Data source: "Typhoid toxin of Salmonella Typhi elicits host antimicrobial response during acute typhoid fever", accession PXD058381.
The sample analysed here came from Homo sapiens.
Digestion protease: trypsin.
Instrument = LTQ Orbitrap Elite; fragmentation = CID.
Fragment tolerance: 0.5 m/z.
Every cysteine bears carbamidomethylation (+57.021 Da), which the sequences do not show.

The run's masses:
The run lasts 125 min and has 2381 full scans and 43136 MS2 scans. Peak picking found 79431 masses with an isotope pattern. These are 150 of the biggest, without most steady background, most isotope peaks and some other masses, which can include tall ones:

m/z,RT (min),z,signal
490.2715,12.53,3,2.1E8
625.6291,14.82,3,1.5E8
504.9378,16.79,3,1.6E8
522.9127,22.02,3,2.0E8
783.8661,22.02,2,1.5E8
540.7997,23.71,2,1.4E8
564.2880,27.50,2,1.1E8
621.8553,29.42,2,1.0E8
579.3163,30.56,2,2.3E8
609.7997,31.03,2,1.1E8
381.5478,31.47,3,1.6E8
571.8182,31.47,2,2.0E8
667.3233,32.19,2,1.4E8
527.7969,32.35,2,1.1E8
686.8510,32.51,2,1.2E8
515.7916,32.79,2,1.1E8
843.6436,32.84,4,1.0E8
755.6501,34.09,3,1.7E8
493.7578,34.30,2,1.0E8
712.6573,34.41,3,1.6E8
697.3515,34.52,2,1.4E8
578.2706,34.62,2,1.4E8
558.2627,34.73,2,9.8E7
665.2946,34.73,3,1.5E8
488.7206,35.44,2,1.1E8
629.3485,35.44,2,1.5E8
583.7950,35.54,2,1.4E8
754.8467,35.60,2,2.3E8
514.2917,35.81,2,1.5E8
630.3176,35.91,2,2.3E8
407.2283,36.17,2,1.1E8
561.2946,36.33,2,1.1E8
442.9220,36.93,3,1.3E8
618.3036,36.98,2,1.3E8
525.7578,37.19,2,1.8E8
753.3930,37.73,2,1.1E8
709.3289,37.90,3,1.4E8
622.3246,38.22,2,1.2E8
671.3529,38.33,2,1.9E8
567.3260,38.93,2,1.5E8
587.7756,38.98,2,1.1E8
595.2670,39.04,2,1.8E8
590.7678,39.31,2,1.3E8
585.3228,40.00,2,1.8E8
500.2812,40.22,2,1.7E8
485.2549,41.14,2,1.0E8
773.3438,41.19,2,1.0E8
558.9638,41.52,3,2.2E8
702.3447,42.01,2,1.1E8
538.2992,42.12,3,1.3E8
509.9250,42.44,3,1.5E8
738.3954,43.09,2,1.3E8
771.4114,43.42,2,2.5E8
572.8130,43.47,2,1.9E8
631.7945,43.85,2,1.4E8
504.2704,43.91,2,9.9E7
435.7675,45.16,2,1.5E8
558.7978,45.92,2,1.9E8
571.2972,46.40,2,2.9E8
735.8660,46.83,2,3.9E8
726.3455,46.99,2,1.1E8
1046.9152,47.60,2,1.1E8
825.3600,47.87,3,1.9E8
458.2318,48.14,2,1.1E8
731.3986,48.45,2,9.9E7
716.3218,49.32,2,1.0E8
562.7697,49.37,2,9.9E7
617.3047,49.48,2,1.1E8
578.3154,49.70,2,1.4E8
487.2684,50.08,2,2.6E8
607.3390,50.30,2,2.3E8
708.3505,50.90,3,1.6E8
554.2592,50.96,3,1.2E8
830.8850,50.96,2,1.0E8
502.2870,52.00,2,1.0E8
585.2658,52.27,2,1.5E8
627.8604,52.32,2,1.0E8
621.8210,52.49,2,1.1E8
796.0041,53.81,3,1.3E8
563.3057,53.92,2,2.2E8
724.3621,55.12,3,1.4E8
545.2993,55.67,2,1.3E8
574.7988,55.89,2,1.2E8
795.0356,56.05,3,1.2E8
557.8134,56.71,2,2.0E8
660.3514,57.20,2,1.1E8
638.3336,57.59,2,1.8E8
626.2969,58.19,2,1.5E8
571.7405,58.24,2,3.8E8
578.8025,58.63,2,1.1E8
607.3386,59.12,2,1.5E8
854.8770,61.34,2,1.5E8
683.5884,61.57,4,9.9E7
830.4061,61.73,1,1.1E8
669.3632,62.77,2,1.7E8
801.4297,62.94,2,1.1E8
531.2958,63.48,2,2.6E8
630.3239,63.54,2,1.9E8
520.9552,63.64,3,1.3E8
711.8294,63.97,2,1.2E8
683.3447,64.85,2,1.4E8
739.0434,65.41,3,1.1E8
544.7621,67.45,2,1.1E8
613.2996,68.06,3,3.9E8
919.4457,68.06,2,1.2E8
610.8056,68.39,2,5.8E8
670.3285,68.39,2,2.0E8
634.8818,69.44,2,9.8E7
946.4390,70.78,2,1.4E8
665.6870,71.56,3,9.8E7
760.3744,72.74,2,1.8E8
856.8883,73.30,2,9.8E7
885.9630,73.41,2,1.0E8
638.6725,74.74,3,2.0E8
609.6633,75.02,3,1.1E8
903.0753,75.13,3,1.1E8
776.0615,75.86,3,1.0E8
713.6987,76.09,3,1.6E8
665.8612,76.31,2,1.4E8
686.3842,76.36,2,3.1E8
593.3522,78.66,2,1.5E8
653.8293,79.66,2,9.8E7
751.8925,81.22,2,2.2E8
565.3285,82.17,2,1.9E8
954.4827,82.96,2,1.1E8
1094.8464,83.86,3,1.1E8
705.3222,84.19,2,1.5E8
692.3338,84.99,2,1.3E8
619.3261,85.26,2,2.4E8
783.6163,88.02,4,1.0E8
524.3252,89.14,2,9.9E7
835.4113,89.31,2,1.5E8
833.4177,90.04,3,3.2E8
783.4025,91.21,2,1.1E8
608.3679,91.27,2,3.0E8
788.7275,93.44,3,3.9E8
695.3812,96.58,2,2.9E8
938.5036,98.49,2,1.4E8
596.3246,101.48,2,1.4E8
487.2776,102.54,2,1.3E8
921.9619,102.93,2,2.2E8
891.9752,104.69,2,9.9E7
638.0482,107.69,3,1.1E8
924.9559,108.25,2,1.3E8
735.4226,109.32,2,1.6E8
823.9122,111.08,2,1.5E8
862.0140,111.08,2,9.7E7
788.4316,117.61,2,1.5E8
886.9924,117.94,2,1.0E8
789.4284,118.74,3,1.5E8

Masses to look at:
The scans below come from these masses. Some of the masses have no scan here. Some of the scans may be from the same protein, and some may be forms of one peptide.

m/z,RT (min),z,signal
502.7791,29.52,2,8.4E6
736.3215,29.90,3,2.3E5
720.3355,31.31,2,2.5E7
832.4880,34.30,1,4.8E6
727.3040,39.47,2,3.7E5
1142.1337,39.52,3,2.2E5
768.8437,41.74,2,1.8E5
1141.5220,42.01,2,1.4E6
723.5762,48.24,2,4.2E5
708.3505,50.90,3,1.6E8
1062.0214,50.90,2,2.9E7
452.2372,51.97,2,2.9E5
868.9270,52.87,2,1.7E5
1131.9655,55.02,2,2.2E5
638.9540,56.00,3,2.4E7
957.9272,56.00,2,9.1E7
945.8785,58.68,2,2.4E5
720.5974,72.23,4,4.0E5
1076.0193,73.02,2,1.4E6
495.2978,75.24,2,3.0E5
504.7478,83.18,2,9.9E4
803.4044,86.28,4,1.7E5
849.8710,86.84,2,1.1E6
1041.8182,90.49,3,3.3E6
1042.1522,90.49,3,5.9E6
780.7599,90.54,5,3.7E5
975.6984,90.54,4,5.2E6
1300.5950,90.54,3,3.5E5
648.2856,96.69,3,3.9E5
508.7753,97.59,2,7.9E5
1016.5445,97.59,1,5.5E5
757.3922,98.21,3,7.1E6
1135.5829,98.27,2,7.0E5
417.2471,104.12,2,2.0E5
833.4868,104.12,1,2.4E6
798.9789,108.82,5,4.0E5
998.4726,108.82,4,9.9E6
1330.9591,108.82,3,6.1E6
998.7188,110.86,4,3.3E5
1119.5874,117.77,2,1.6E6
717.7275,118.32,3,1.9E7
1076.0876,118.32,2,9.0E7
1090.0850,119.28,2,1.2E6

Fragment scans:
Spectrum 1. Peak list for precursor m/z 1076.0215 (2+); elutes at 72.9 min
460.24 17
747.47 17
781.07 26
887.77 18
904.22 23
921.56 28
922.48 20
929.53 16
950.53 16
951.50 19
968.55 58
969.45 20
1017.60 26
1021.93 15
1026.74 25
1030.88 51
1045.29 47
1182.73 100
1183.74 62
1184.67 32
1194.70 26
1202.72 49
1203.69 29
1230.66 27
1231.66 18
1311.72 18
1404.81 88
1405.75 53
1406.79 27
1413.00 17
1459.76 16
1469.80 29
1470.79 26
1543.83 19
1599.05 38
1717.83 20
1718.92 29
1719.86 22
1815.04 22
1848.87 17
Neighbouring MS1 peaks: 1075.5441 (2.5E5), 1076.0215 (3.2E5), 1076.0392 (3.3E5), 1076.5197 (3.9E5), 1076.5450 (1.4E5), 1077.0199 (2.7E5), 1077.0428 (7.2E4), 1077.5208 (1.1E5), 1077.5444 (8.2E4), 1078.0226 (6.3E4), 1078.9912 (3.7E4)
Peptide matches: {"(+27.99)-YGQTIRPICLPCTEGTTR": "35%", "none of these": "65%"}
Interpreted peaks: 921.56: y8; 1194.70: y10; 1404.81: y12; 781.07: y13 2+; 747.47: b6; 1230.66: b10; 1717.83: b14; 1017.60: y9-NH3; 1543.83: y13-NH3; 460.24: b4-H2O; 1469.80: b12-H2O; 1459.76: a12; 929.53: a8 or b16-H2O 2+; 922.48: y8 13C; 1231.66: b10 13C; 1405.75: y12 13C

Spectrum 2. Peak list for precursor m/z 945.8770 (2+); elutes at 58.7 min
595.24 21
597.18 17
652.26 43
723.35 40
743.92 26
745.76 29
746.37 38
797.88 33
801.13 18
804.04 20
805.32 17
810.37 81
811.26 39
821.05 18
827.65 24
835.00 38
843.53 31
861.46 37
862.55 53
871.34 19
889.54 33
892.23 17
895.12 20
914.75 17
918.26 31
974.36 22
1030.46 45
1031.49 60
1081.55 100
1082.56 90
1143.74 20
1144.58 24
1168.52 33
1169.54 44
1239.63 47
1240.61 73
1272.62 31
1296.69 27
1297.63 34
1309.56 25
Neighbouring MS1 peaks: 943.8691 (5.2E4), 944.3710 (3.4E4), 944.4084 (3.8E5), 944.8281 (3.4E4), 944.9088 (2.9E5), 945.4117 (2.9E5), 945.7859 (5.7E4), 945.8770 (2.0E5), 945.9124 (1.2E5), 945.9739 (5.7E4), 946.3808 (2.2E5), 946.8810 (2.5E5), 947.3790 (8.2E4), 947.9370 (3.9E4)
Peptide matches: {"KEDSCQLGYSAGPCMGM": "99%"}
Interpreted peaks: 595.24: y5; 652.26: y6; 723.35: y7; 810.37: y8; 1030.46: y10; 861.46: b7; 1081.55: b9; 1168.52: b10; 1239.63: b11; 1296.69: b12; 811.26: y8 13C

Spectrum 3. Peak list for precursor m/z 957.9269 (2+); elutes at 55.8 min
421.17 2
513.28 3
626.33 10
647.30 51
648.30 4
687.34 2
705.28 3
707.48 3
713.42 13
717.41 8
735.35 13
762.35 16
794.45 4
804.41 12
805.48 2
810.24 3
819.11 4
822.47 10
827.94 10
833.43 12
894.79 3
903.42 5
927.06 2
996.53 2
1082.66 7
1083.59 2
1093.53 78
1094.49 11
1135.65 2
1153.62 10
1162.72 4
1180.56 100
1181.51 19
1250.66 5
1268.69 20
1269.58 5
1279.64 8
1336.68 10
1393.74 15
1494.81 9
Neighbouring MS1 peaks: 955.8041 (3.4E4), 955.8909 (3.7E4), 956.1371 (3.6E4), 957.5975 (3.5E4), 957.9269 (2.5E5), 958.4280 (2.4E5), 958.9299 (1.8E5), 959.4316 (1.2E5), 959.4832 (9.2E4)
Peptide matches: {"FLCTGGVSPYADPNTCR": "99%"}
Interpreted peaks: 647.30: y5; 762.35: y6; 833.43: y7; 996.53: y8; 1093.53: y9; 1180.56: y10; 1279.64: y11; 1336.68: y12; 1393.74: y13; 1494.81: y14; 827.94: y15 2+; 421.17: b3; 735.35: b7; 822.47: b8; 1082.66: b10; 1153.62: b11; 1268.69: b12; 819.11: y15-H2O 2+; 717.41: b7-H2O; 804.41: b8-H2O; 1135.65: b11-H2O; 1250.66: b12-H2O; 707.48: a7; 794.45: a8; 648.30: y5 13C; 805.48: b8-H2O 13C; 1083.59: b10 13C; 1094.49: y9 13C; 1181.51: y10 13C; 1269.58: b12 13C

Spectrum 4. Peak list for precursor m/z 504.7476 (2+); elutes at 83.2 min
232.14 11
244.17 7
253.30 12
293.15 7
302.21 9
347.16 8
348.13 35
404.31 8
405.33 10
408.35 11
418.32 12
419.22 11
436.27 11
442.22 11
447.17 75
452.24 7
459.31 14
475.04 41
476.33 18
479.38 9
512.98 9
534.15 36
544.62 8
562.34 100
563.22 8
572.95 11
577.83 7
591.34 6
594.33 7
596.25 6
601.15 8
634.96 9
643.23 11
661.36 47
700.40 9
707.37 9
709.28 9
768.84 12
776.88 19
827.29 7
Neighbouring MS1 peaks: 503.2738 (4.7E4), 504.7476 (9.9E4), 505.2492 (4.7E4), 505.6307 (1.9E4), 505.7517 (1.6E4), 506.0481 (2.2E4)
Peptide matches: {"(+27.99)-VGYVSGWGR": "90%"}
Interpreted peaks: 232.14: y2; 418.32: y3; 475.04: y4; 562.34: y5; 661.36: y6; 348.13: b3; 447.17: b4; 534.15: b5; 591.34: b6; 643.23: y6-H2O

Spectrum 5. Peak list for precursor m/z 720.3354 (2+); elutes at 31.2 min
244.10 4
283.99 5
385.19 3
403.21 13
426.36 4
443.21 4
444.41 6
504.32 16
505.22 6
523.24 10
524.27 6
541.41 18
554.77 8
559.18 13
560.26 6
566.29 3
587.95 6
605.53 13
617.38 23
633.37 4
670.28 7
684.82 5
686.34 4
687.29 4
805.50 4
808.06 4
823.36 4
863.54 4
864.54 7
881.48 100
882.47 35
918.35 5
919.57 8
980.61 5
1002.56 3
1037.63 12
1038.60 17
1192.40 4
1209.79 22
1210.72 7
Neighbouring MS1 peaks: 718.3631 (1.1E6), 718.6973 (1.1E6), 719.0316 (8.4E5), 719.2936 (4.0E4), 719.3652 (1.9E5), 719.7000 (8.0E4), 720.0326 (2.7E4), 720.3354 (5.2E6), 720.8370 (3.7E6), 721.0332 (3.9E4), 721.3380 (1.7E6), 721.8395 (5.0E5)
Peptide matches: {"TEGDGVYTLNNEK": "99%"}
Interpreted peaks: 504.32: y4; 617.38: y5; 881.48: y7; 980.61: y8; 1037.63: y9; 1209.79: y11; 605.53: y11 2+; 403.21: b4; 559.18: b6; 823.36: b8; 863.54: y7-H2O; 864.54: y7-NH3; 385.19: b4-H2O; 443.21: b5-NH3; 541.41: b6-H2O; 805.50: b8-H2O; 505.22: y4 13C; 560.26: b6 13C; 882.47: y7 13C; 1210.72: y11 13C

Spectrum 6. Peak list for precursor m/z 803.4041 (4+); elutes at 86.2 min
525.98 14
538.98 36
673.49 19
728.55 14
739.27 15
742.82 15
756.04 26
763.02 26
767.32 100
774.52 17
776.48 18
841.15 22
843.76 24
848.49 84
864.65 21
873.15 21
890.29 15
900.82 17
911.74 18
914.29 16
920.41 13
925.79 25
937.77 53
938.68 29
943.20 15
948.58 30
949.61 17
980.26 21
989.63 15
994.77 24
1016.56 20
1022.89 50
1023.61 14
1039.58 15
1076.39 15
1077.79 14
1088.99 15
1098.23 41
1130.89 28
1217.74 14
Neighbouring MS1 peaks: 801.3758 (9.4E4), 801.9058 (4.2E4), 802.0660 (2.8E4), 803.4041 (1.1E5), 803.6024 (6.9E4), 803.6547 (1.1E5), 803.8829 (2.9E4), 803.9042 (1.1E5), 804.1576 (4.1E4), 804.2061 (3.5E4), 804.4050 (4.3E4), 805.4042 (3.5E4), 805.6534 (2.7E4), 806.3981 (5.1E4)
Peptide matches: {"(+27.99)-RMPITYDNGFLFIHTDKPVYTPDQSVK": "35%", "none of these": "65%"}
Interpreted peaks: 673.49: y6; 774.52: y7; 937.77: y8; 864.65: y15 2+; 994.77: y17 2+; 1076.39: b9; 538.98: b9 2+; 1039.58: b17 2+; 938.68: y8 13C

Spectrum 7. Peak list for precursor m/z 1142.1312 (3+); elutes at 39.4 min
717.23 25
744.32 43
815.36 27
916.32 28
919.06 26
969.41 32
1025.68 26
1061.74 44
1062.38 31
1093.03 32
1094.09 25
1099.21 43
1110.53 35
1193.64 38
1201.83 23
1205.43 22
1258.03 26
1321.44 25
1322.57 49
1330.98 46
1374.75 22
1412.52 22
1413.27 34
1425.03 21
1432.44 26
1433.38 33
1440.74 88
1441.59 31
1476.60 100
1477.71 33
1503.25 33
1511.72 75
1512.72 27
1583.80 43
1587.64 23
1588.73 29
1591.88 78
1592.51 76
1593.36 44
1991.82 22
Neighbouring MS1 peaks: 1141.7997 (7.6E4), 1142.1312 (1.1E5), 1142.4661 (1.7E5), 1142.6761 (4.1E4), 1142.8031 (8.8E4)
Peptide matches: {"IQCAAGYEQ(+0.98)SEHNVCQDIDECTAGTHNCR": "45%", "IQCAAGYEQSEHNVCQDIDECTAGTHNCR with an M+1 precursor": "30%", "IQCAAGYEQSEHN(+0.98)VCQDIDECTAGTHNCR": "10%"}
Interpreted peaks for the leading candidate: 744.32: y6; 815.36: y7; 916.32: y8; 1205.43: y10; 1433.38: y12; 717.23: y12 2+; 919.06: y15 2+; 1025.68: y17 2+; 1201.83: y20 2+; 1330.98: y22 2+; 1412.52: y23 2+; 1440.74: y24 2+; 1476.60: y25 2+; 1591.88: y27 2+; 1061.74: y27 3+; 1588.73: b14; 1991.82: b17; 1110.53: b19 2+; 1432.44: y24-H2O 2+ or y24-NH3 2+

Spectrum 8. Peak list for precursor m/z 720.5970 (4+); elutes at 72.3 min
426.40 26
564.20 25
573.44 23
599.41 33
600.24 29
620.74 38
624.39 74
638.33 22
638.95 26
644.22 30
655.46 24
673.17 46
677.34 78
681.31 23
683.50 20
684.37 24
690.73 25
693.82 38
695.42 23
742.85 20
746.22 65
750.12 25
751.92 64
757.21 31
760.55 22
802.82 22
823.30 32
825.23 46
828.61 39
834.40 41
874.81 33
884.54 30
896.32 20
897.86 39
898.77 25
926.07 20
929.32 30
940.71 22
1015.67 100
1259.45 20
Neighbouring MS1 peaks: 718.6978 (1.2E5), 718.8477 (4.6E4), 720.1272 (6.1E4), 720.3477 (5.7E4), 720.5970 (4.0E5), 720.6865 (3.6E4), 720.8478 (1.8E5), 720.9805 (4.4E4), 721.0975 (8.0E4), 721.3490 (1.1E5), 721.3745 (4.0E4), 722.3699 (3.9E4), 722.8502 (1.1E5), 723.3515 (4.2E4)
Peptide matches: unknown

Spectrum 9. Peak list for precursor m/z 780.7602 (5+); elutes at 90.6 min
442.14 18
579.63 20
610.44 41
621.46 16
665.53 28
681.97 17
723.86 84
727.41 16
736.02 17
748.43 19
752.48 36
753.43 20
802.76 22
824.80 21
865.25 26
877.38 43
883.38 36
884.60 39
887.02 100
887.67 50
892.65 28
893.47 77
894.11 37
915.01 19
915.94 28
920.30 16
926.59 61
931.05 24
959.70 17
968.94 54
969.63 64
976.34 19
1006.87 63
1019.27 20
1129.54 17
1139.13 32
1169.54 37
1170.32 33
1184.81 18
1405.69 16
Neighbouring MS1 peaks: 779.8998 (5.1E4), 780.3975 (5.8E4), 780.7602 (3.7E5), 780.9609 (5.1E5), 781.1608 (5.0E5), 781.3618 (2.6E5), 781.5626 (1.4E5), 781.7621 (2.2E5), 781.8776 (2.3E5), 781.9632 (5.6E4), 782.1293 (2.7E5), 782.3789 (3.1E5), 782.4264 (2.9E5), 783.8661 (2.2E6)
Peptide matches: {"LCFFPFVENGHSESSGQTHLEGDTVQIICNTGYR": "60%", "none of these": "40%"}
Interpreted peaks: 610.44: y5; 883.38: y7; 665.53: b5; 968.94: b26 3+; 1006.87: b27 3+; 1169.54: b31 3+; 893.47: b24 3+ or b7-H2O

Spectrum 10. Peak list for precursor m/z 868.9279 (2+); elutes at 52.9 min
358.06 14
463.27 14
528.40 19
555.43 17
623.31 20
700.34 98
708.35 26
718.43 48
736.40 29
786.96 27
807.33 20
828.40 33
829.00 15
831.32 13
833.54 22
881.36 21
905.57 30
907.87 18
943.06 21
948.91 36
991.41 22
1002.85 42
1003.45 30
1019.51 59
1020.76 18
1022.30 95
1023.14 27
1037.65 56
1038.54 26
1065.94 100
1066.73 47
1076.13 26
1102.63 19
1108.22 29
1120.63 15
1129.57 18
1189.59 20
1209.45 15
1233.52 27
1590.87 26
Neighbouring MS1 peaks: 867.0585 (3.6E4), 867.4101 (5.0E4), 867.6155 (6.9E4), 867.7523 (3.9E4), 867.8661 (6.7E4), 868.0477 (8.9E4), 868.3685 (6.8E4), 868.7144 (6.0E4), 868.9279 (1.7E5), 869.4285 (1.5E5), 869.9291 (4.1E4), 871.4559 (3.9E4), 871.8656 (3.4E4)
Relative to scan 5, this peptide measures about 297.18 Da heavier. Recurring here: that scan's y7, y9 and y11. Shifted by that mass: that scan's b4 to 700.34 (b6 here), b8 to 1120.63 (b10 here).
Peptide matches: {"(+27.99)-LRTEGDGVYTLNNEK": "65%", "LRT(+27.99)EGDGVYTLNNEK": "10%", "none of these": "25%"}
The doubt is over which residue is modified.
Interpreted peaks for the leading candidate: 718.43: y6; 881.36: y7; 1037.65: y9; 1209.45: y11; 528.40: b4; 700.34: b6; 1019.51: b9; 1120.63: b10; 1233.52: b11; 1590.87: b14; 1102.63: b10-H2O; 1038.54: y9 13C

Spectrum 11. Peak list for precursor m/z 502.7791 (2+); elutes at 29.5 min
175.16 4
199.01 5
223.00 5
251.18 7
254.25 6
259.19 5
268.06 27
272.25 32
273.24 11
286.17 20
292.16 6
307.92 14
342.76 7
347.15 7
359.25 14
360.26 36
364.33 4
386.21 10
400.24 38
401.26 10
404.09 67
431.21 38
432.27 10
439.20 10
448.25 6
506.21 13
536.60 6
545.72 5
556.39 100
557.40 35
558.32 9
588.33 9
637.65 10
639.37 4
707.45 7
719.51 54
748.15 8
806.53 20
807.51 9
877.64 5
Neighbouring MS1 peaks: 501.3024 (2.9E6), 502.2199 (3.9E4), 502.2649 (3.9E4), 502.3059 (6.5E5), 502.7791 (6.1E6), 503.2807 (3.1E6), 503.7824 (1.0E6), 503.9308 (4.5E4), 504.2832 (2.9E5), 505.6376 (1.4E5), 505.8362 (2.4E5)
Peptide matches: {"(+27.99)-VASYGVKPR": "90%"}
Interpreted peaks: 175.16: y1; 272.25: y2; 400.24: y3; 556.39: y5; 719.51: y6; 360.26: y6 2+; 806.53: y7; 404.09: y7 2+; 877.64: y8; 439.20: y8 2+; 199.01: b2; 286.17: b3; 506.21: b5; 254.25: y2-H2O; 268.06: b3-H2O; 431.21: b4-H2O; 401.26: y3 13C; 432.27: b4-H2O 13C; 557.40: y5 13C; 807.51: y7 13C

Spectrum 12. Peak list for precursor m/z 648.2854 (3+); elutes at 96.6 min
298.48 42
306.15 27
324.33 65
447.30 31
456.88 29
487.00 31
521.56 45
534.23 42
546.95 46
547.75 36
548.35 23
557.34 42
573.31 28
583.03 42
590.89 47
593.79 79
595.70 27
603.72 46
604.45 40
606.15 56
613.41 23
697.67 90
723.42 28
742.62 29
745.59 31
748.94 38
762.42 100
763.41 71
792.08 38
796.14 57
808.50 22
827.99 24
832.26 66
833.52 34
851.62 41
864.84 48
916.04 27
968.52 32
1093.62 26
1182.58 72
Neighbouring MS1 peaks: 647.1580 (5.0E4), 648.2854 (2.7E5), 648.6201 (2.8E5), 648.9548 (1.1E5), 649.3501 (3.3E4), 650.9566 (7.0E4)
Peptide matches: {"(+27.99)-FLCTGGVSPYADPNTCR": "35%", "none of these": "65%"}
Interpreted peaks: 762.42: y6; 833.52: y7; 1093.62: y9; 590.89: y10 2+; 827.99: y15 2+; 796.14: b15-H2O 2+; 546.95: b10-H2O 2+ or y9 2+; 697.67: y13 2+ or b13 2+

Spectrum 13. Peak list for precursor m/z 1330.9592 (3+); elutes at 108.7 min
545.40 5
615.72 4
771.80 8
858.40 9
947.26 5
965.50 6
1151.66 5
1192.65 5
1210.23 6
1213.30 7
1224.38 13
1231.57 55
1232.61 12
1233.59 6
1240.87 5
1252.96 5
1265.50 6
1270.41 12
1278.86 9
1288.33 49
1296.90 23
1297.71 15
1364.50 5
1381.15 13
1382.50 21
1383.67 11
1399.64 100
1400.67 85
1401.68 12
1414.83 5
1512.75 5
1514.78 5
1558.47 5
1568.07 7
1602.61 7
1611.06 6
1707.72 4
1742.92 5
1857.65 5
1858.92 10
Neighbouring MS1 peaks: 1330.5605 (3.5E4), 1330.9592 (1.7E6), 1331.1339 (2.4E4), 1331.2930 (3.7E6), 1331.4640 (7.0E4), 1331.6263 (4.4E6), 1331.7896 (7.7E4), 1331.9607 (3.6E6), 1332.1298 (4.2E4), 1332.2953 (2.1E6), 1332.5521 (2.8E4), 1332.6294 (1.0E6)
Peptide matches: {"LHDNQNGWSGDSAPVELILSDETLPAPEFSPEPESGR": "90%"}
Interpreted peaks: 545.40: y5; 858.40: y8; 1231.57: y11; 1399.64: y13; 1512.75: y14; 1742.92: y16; 965.50: b8; 1224.38: b11; 1382.50: b13; 1707.72: b16; 1296.90: b24 2+; 1381.15: b26 2+; 1611.06: b30 2+; 1364.50: b13-H2O; 1558.47: b29-H2O 2+; 1232.61: y11 13C; 1383.67: b13 13C; 1400.67: y13 13C

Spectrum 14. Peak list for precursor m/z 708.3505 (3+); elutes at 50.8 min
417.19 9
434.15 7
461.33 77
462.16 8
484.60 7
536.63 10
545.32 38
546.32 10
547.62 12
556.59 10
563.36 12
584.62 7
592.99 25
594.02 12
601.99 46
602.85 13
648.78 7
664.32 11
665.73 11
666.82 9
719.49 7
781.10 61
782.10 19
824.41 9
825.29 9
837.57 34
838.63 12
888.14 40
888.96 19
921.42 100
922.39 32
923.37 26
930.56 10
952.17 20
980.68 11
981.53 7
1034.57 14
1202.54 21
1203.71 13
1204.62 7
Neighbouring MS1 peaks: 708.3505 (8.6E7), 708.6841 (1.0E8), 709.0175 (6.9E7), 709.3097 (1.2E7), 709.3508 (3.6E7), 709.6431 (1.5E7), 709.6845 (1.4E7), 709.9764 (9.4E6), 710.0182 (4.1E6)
Peptide matches: {"YGQTIRPICLPCTEGTTR": "99%"}
Interpreted peaks: 434.15: y4; 664.32: y6; 824.41: y7; 921.42: y8; 461.33: y8 2+; 1034.57: y9; 837.57: y14 2+; 888.14: y15 2+; 952.17: y16 2+; 980.68: y17 2+; 719.49: b6; 1202.54: b10; 601.99: b10 2+; 417.19: y4-NH3; 545.32: b9 2+ or b5-H2O; 563.36: y5 or b5; 781.10: y13 2+ or b13 2+; 922.39: y8 13C; 1203.71: b10 13C

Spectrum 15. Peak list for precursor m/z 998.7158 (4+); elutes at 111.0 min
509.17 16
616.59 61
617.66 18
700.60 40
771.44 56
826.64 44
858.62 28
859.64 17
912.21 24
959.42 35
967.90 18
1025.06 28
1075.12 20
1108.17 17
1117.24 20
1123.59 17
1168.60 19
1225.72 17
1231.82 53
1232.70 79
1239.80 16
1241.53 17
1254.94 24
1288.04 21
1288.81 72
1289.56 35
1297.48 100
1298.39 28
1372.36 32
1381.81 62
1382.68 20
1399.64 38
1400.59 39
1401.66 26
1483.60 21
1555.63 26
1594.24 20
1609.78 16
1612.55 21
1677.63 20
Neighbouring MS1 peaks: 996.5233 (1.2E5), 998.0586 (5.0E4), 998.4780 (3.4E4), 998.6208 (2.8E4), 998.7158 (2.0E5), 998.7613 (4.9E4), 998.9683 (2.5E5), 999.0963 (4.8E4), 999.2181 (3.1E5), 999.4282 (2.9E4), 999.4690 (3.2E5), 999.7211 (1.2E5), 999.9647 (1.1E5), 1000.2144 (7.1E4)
Peptide matches: {"LHDNQN(+0.98)GWSGDSAPVELILSDETLPAPEFSPEPESGR": "30%", "LHDN(+0.98)QNGWSGDSAPVELILSDETLPAPEFSPEPESGR": "5%", "none of these": "65%"}
The doubt is over which residue is modified.
Interpreted peaks for the leading candidate: 771.44: y7; 858.62: y8; 1231.82: y11; 616.59: y11 2+; 1399.64: y13; 700.60: y13 2+; 1225.72: b11; 967.90: b18 2+; 1297.48: b24 2+; 1372.36: b26-H2O 2+; 859.64: y8 13C; 1400.59: y13 13C

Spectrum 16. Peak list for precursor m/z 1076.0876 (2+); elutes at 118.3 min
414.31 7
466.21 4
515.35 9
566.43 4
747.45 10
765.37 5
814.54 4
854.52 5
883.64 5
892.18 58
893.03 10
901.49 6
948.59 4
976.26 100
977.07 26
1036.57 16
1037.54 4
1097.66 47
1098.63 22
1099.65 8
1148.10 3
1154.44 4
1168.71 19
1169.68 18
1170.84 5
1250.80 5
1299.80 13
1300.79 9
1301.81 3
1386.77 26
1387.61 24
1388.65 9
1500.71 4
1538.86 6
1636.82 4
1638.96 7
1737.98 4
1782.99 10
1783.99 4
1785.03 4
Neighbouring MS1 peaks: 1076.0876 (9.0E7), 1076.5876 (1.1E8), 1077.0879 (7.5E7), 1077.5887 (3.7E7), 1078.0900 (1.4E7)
Peptide matches: {"SLPAPWLSMAPVSWITPGLK": "99%"}
Interpreted peaks: 414.31: y4; 515.35: y5; 814.54: y7; 901.49: y8; 1097.66: y10; 1168.71: y11; 1299.80: y12; 1386.77: y13; 1782.99: y16; 892.18: y16 2+; 976.26: y18 2+; 466.21: b5; 765.37: b7; 1250.80: b12; 1636.82: b15; 1737.98: b16; 747.45: b7-H2O; 1036.57: b10-H2O; 1037.54: b10-H2O 13C; 1098.63: y10 13C; 1169.68: y11 13C; 1300.79: y12 13C; 1387.61: y13 13C; 1783.99: y16 13C

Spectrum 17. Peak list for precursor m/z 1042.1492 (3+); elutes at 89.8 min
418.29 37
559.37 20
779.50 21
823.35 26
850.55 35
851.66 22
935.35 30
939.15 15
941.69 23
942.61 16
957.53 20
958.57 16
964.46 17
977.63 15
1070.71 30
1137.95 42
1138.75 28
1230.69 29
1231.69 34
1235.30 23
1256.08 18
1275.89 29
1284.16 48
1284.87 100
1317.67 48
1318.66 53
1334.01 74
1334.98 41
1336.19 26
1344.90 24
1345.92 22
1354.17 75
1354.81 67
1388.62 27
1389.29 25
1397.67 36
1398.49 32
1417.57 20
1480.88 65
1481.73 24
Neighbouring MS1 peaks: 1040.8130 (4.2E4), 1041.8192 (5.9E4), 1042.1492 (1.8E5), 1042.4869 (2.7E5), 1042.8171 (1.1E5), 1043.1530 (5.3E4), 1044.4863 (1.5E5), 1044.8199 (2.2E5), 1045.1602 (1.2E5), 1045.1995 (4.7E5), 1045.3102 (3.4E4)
Peptide matches: {"YKPFSQVPTGEVFYYSCEYN(+0.98)FVSPSK": "80%", "none of these": "20%"}
Interpreted peaks: 418.29: y4; 779.50: y7; 1231.69: y10; 1318.66: y11; 823.35: y13 2+; 1137.95: y19 2+; 1417.57: y24 2+; 850.55: b7; 1480.88: b13; 1354.17: b22 2+; 1397.67: b23 2+; 1388.62: b23-H2O 2+; 851.66: b7 13C

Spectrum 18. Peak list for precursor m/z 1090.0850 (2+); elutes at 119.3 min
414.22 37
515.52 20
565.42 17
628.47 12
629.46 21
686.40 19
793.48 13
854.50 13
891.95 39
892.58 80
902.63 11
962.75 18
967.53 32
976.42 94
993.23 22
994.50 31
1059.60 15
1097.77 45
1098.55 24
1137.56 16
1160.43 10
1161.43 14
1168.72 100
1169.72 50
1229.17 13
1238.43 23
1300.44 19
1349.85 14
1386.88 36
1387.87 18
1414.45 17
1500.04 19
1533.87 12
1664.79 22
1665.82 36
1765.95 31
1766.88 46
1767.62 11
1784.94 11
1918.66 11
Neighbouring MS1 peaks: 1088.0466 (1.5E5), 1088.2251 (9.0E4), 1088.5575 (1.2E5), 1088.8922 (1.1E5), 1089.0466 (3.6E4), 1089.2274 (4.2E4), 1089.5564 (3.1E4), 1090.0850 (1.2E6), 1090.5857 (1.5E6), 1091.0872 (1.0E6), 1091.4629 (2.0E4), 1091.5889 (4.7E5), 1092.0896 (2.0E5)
Peptide matches: {"(+27.99)-SLPAPWLSMAPVSWITPGLK": "30%", "S(+27.99)LPAPWLSMAPVSWITPGLK": "10%", "none of these": "60%"}
The doubt is over which residue is modified.
Interpreted peaks for the leading candidate: 414.22: y4; 515.52: y5; 628.47: y6; 1097.77: y10; 1168.72: y11; 1386.88: y13; 1500.04: y14; 891.95: y16 2+; 976.42: y18 2+; 793.48: b7; 1664.79: b15; 1765.95: b16; 1533.87: b14-H2O; 1169.72: y11 13C; 1387.87: y13 13C

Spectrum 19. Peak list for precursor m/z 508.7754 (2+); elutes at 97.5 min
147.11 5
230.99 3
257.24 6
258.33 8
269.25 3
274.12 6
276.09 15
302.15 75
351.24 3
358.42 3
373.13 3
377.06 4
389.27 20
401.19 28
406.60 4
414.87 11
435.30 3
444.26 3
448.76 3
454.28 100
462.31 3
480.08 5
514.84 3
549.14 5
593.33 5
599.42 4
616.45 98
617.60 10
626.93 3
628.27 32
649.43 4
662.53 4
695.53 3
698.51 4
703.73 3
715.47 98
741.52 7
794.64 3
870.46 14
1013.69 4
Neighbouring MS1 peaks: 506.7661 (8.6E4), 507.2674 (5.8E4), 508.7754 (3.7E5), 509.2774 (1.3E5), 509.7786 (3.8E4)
Peptide matches: {"(+27.99)-CLVNLIEK": "90%"}
Interpreted peaks: 147.11: y1; 276.09: y2; 389.27: y3; 616.45: y5; 715.47: y6; 358.42: y6 2+; 414.87: y7 2+; 302.15: b2; 401.19: b3; 628.27: b5; 741.52: b6; 870.46: b7; 599.42: y5-NH3; 698.51: y6-NH3; 274.12: a2; 373.13: a3; 617.60: y5 13C

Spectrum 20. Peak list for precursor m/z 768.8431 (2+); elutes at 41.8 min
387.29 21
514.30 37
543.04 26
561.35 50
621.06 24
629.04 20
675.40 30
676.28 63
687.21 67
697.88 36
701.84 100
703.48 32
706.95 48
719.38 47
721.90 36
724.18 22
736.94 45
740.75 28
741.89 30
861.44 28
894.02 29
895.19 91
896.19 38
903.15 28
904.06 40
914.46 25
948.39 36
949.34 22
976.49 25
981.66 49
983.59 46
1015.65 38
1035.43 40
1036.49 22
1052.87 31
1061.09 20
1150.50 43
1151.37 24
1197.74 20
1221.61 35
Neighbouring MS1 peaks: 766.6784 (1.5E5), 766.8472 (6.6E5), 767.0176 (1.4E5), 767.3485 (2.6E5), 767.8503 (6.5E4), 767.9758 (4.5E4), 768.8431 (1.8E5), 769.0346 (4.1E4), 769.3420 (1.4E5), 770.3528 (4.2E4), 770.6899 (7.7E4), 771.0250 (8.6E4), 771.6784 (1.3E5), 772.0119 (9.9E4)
Peptide matches: {"VSEADSSNADWVT(+27.99)K": "85%", "none of these": "15%"}
Interpreted peaks: 561.35: y4; 861.44: y7; 948.39: y8; 1035.43: y9; 1150.50: y10; 1221.61: y11; 719.38: y13 2+; 387.29: b4; 976.49: b10; 676.28: y5 or b7; 949.34: y8 13C; 1036.49: y9 13C; 1151.37: y10 13C

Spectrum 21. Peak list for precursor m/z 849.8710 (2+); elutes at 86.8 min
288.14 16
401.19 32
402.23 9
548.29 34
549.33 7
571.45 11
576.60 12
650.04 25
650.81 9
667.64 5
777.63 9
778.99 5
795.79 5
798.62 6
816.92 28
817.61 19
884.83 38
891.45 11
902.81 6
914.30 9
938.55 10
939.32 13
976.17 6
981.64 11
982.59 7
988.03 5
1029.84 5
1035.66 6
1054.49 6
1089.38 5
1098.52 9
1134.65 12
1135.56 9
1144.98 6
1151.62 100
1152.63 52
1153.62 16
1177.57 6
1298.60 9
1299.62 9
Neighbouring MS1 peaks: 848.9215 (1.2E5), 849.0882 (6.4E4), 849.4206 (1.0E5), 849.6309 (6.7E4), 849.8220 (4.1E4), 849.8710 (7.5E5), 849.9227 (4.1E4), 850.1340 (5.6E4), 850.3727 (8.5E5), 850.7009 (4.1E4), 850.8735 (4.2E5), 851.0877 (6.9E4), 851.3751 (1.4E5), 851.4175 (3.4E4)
Peptide matches: {"(+27.99)-CVLFPYGGCQGNGNK": "40%", "none of these": "60%"}
Interpreted peaks: 891.45: y9; 1151.62: y11; 576.60: y11 2+; 1298.60: y12; 650.04: y12 2+; 288.14: b2; 401.19: b3; 548.29: b4; 402.23: b3 13C; 549.33: b4 13C; 1152.63: y11 13C; 1299.62: y12 13C

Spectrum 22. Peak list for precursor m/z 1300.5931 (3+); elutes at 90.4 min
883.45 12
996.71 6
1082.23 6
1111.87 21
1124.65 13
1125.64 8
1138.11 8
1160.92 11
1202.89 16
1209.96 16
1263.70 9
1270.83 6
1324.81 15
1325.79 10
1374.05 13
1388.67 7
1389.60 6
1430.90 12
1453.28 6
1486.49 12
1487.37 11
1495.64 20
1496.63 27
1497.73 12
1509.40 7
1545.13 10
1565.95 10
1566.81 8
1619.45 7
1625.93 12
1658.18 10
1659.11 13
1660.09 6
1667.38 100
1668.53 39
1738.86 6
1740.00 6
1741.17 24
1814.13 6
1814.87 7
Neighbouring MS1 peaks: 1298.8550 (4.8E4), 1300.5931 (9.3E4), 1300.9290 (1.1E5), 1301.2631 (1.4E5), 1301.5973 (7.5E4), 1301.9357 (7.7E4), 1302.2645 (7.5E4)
Peptide matches: {"LCFFPFVENGHSESSGQTHLEGDTVQIICNTGYR": "90%"}
Interpreted peaks: 883.45: y7; 996.71: y8; 1124.65: y9; 1324.81: y11; 1496.63: y13; 1625.93: y14; 1374.05: y25 2+; 1430.90: y26 2+; 1495.64: y27 2+; 1545.13: y28 2+; 1111.87: y30 3+; 1160.92: y31 3+; 1814.13: y32 2+; 1209.96: y32 3+; 1138.11: b20 2+; 1202.89: b21 2+; 1388.67: b25 2+; 1509.40: b27 2+; 1565.95: b28 2+; 1486.49: y27-H2O 2+; 1125.64: y9 13C; 1325.79: y11 13C; 1497.73: y13 13C

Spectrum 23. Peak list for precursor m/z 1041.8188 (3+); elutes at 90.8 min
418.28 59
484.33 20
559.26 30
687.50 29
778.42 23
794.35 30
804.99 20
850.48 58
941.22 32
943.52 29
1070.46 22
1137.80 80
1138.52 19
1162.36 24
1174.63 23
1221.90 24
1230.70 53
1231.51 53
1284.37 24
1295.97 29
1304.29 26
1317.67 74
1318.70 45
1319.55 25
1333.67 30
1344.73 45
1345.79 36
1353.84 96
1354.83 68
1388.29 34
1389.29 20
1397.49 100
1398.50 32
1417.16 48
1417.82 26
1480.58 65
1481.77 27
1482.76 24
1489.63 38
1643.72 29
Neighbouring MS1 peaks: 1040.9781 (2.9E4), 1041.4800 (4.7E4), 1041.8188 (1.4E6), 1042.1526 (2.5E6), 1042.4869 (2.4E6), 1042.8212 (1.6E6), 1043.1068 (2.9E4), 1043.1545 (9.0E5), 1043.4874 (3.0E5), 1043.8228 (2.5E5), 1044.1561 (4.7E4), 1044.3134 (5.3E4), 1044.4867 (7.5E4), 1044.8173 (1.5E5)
Peptide matches: {"YKPFSQVPTGEVFYYSCEYNFVSPSK": "99%"}
Interpreted peaks: 418.28: y4; 778.42: y7; 941.22: y8; 1070.46: y9; 1317.67: y11; 1480.58: y12; 1137.80: y19 2+; 850.48: b7; 1333.67: b12; 1304.29: b21 2+; 1353.84: b22 2+; 1397.49: b23 2+; 1489.63: b25 2+; 1344.73: b22-H2O 2+; 1388.29: b23-H2O 2+; 1221.90: b20-H2O 2+ or b20-NH3 2+; 1230.70: b20 2+ or y10; 1643.72: y13 or b14; 1318.70: y11 13C; 1481.77: y12 13C

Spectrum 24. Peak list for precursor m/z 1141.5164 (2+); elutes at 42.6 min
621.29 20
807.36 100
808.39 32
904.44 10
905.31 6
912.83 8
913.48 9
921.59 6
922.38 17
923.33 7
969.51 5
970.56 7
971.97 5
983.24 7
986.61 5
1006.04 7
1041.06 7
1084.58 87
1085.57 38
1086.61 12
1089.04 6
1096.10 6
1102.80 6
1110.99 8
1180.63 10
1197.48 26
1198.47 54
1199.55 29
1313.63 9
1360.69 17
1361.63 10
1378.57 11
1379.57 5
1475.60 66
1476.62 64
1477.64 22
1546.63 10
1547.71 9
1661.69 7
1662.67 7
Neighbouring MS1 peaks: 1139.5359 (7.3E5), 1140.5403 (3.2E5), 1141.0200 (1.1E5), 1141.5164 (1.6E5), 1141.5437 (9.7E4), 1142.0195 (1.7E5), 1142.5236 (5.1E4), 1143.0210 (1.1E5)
Peptide matches: {"AIHCPRPHDFEN(+0.98)GEYWPR": "40%", "none of these": "60%"}
Interpreted peaks: 621.29: y4; 807.36: y6; 922.38: y7; 1198.47: y9; 1313.63: y10; 969.51: b8; 1084.58: b9; 1360.69: b11; 1475.60: b12; 1661.69: b14; 912.83: b15 2+; 1006.04: b16 2+; 971.97: y15-H2O 2+; 904.44: y7-H2O or b15-NH3 2+; 808.39: y6 13C; 923.33: y7 13C; 1085.57: b9 13C; 1199.55: y9 13C; 1361.63: b11 13C; 1476.62: b12 13C; 1662.67: b14 13C

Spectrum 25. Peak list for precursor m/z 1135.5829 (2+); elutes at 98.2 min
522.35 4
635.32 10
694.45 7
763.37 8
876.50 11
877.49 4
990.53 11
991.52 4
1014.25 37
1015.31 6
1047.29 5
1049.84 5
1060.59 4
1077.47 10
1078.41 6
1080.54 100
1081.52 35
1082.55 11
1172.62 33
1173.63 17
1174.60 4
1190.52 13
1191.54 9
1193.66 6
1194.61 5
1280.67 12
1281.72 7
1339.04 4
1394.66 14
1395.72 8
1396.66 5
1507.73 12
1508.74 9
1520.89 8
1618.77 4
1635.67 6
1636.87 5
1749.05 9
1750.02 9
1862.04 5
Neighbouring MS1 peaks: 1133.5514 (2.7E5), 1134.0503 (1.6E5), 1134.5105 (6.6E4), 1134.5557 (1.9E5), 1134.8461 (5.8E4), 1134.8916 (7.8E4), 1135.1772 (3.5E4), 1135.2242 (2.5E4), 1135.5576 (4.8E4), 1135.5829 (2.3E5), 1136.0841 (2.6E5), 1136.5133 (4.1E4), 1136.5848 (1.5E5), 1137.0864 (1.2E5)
Peptide matches: {"DGHVILQLNSIPSSDFLCVR": "99%"}
Interpreted peaks: 694.45: y5; 1080.54: y9; 1193.66: y10; 1280.67: y11; 1394.66: y12; 1507.73: y13; 1635.67: y14; 1749.05: y15; 1862.04: y16; 1049.84: y18 2+; 522.35: b5; 635.32: b6; 763.37: b7; 876.50: b8; 990.53: b9; 1077.47: b10; 1190.52: b11; 1618.77: y14-NH3; 1060.59: b10-NH3; 1172.62: b11-H2O; 877.49: b8 13C; 991.52: b9 13C; 1078.41: b10 13C; 1081.52: y9 13C; 1191.54: b11 13C; 1194.61: y10 13C; 1281.72: y11 13C; 1395.72: y12 13C; 1508.74: y13 13C; 1750.02: y15 13C

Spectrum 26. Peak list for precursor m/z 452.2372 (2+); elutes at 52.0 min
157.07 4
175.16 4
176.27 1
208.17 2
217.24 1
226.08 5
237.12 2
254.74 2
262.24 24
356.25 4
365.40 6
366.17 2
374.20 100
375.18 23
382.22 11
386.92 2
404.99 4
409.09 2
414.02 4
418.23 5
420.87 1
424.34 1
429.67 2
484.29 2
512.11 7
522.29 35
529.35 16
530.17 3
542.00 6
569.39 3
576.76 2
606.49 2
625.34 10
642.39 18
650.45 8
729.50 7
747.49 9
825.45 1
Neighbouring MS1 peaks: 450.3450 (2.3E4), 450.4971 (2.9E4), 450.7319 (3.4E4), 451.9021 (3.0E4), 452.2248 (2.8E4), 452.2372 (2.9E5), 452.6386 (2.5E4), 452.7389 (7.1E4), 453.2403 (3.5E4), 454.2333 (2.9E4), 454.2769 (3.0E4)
Peptide matches: {"(+27.99)-QPQFISR": "90%"}
Interpreted peaks: 175.16: y1; 262.24: y2; 522.29: y4; 650.45: y5; 747.49: y6; 374.20: y6 2+; 157.07: b1; 382.22: b3; 529.35: b4; 642.39: b5; 237.12: b2-NH3; 625.34: b5-NH3; 226.08: a2; 530.17: b4 13C

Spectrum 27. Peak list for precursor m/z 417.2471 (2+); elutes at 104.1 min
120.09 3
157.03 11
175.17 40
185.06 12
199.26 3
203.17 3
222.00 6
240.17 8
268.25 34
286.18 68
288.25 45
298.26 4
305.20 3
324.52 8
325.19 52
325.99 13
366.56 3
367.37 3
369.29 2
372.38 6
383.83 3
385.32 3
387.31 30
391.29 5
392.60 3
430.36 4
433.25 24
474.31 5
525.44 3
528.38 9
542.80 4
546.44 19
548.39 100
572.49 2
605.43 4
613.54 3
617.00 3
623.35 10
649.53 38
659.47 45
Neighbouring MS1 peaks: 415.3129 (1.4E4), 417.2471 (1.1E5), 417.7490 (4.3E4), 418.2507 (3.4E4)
Peptide matches: {"(+27.99)-GVTFLLR": "90%"}
Interpreted peaks: 175.17: y1; 288.25: y2; 548.39: y4; 649.53: y5; 325.19: y5 2+; 185.06: b2; 286.18: b3; 433.25: b4; 546.44: b5; 659.47: b6; 268.25: b3-H2O; 528.38: b5-H2O; 157.03: a2 or y1-H2O; 120.09: immonium F

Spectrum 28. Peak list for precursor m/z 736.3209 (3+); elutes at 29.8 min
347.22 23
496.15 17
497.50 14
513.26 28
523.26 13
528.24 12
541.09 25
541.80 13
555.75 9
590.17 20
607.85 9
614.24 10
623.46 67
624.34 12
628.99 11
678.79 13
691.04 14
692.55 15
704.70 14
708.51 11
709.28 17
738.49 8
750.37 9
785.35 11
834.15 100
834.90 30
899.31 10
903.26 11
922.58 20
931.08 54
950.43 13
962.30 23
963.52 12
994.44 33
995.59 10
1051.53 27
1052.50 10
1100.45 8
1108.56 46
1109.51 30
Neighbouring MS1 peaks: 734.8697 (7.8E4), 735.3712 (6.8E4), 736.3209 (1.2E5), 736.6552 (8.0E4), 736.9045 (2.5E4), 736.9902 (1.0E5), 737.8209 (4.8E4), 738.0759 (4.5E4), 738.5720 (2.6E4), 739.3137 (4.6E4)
Peptide matches: {"(+27.99)-TCNHPVPQHGGPFCAGDATR": "80%", "none of these": "20%"}
Interpreted peaks: 347.22: y3; 590.17: y6; 750.37: y7; 994.44: y9; 1051.53: y10; 1108.56: y11; 623.46: y12 2+; 785.35: y15 2+; 541.09: b4; 962.30: b8; 931.08: b17 2+; 709.28: a6; 834.15: y16 2+ or b7; 995.59: y9 13C; 1052.50: y10 13C; 1109.51: y11 13C

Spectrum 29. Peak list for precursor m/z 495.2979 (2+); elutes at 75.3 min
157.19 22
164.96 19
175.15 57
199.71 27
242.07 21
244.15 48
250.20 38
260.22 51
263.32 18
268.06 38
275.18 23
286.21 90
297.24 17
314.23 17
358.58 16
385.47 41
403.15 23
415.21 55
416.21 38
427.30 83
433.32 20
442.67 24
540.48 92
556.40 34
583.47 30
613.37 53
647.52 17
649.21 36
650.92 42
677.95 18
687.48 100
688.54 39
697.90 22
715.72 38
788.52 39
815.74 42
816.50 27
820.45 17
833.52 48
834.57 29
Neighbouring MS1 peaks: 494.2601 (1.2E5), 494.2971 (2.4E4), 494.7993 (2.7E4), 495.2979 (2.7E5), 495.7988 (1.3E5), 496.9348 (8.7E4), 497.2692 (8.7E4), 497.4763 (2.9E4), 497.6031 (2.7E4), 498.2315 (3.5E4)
Relative to scan 27, this peptide measures about 156.10 Da heavier. Recurring here: that scan's b3, b4 and y1.
Peptide matches: {"(+27.99)-GVTFLLRR": "85%", "none of these": "15%"}
Interpreted peaks: 175.15: y1; 286.21: b3; 433.32: b4; 314.23: y2-NH3; 415.21: b4-H2O; 157.19: a2 or y1-H2O

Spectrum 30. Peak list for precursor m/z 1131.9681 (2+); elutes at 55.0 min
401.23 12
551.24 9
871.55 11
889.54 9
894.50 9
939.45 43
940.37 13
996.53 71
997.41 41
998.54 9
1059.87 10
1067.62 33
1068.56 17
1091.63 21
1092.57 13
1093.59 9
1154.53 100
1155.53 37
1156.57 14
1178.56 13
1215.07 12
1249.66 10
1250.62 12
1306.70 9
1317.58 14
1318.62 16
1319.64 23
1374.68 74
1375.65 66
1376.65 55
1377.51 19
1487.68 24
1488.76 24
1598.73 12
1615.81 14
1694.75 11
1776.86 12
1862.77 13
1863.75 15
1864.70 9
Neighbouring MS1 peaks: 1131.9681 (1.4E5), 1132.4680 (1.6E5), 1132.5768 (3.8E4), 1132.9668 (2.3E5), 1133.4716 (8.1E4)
Peptide matches: {"(+27.99)-KEDSCQLGYSAGPCMGMTSR": "80%", "K(+27.99)EDSCQLGYSAGPCMGMTSR": "5%"}
The doubt is over which residue is modified.
Interpreted peaks for the leading candidate: 551.24: y5; 939.45: y8; 996.53: y9; 1067.62: y10; 1154.53: y11; 1317.58: y12; 1374.68: y13; 1487.68: y14; 1615.81: y15; 1862.77: y17; 401.23: b3; 889.54: b7; 1598.73: y15-NH3; 871.55: b7-H2O; 1091.63: b9-H2O; 1178.56: b10-H2O; 1249.66: b11-H2O; 1250.62: b11-NH3; 1306.70: b12-H2O; 1694.75: b15-H2O; 940.37: y8 13C; 997.41: y9 13C; 1068.56: y10 13C; 1155.53: y11 13C; 1375.65: y13 13C; 1488.76: y14 13C; 1863.75: y17 13C

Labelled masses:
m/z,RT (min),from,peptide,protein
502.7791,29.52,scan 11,(+27.99)-VASYGVKPR,CFB
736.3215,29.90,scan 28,(+27.99)-TCNHPVPQHGGPFCAGDATR (uncertain),"CFP, if the peptide is right"
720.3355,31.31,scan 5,TEGDGVYTLNNEK,HP
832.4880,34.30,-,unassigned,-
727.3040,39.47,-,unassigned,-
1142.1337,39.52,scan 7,IQCAAGYEQ(+0.98)SEHNVCQDIDECTAGTHNCR (modification uncertain),EFEMP1
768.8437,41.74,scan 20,VSEADSSNADWVT(+27.99)K,CFB
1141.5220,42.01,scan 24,AIHCPRPHDFEN(+0.98)GEYWPR (only a guess),"CFB, if the peptide is right"
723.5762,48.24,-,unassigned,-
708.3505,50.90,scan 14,YGQTIRPICLPCTEGTTR,CFB
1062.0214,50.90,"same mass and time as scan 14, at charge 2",YGQTIRPICLPCTEGTTR,CFB
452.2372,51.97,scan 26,(+27.99)-QPQFISR,VTN (or a close relative)
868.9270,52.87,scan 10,(+27.99)-LRTEGDGVYTLNNEK (uncertain),"HP, if the peptide is right"
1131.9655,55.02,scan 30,(+27.99)-KEDSCQLGYSAGPCMGMTSR (site uncertain),AMBP
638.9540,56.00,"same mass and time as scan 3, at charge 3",FLCTGGVSPYADPNTCR,CFB
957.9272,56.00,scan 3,FLCTGGVSPYADPNTCR,CFB
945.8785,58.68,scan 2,KEDSCQLGYSAGPCMGM,AMBP
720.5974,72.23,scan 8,unassigned,-
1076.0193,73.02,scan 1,(+27.99)-YGQTIRPICLPCTEGTTR (only a guess),"CFB, if the peptide is right"
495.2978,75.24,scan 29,(+27.99)-GVTFLLRR,A1BG
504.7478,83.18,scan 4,(+27.99)-VGYVSGWGR,HP
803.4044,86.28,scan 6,(+27.99)-RMPITYDNGFLFIHTDKPVYTPDQSVK (only a guess),"C5, if the peptide is right"
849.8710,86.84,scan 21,(+27.99)-CVLFPYGGCQGNGNK (only a guess),"AMBP, if the peptide is right"
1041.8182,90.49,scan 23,YKPFSQVPTGEVFYYSCEYNFVSPSK,CFHR1 (or a close relative)
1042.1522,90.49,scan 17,YKPFSQVPTGEVFYYSCEYN(+0.98)FVSPSK (uncertain),"CFHR1 (or a close relative), if the peptide is right"
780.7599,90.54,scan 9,LCFFPFVENGHSESSGQTHLEGDTVQIICNTGYR (uncertain),"CFHR1 (or a close relative), if the peptide is right"
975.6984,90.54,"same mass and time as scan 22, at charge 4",LCFFPFVENGHSESSGQTHLEGDTVQIICNTGYR,CFHR1 (or a close relative)
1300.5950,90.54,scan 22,LCFFPFVENGHSESSGQTHLEGDTVQIICNTGYR,CFHR1 (or a close relative)
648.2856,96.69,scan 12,(+27.99)-FLCTGGVSPYADPNTCR (only a guess),"CFB, if the peptide is right"
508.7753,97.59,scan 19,(+27.99)-CLVNLIEK,CFB
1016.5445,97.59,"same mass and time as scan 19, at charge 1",(+27.99)-CLVNLIEK,CFB
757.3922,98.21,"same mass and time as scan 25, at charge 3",DGHVILQLNSIPSSDFLCVR,C5
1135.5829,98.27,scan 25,DGHVILQLNSIPSSDFLCVR,C5
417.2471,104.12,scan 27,(+27.99)-GVTFLLR,A1BG
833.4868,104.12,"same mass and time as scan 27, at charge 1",(+27.99)-GVTFLLR,A1BG
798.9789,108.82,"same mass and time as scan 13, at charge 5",LHDNQNGWSGDSAPVELILSDETLPAPEFSPEPESGR,A1BG
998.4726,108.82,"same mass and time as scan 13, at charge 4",LHDNQNGWSGDSAPVELILSDETLPAPEFSPEPESGR,A1BG
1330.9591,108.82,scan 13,LHDNQNGWSGDSAPVELILSDETLPAPEFSPEPESGR,A1BG
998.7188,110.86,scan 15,LHDNQN(+0.98)GWSGDSAPVELILSDETLPAPEFSPEPESGR (only a guess),"A1BG, if the peptide is right"
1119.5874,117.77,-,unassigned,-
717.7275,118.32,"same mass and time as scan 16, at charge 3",SLPAPWLSMAPVSWITPGLK,A1BG
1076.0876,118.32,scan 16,SLPAPWLSMAPVSWITPGLK,A1BG
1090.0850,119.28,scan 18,(+27.99)-SLPAPWLSMAPVSWITPGLK (only a guess),"A1BG, if the peptide is right"

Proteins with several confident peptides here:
- Scans 2 and 30: 2 peptides of Protein AMBP (AMBP, P02760). These scans cover residues 227-246 of its 352 residues. Scan 21 may belong here too.
- Scans 3, 11, 14, 19 and 20: 5 peptides of Complement factor B (CFB, P00751). These scans cover residues 292-308, 324-337, 588-605 and 680-696 of its 764 residues. Scans 1, 12 and 24 may belong here too.
- Scans 4 and 5: 2 peptides of Haptoglobin (HP, P00738). These scans cover residues 119-131 and 278-286 of its 406 residues. Scan 10 may belong here too.
- Scans 13, 16, 27 and 29: 4 peptides of Alpha-1B-glycoprotein (A1BG, P04217). These scans cover residues 115-134, 145-152 and 283-319 of its 495 residues. Scans 15 and 18 may belong here too.
- Scans 22 and 23: 2 peptides of Complement factor H-related protein 1 (CFHR1, Q03591). These scans cover residues 39-64 and 86-119 of its 330 residues. Each could also come from a close relative. Scans 9 and 17 may belong here too.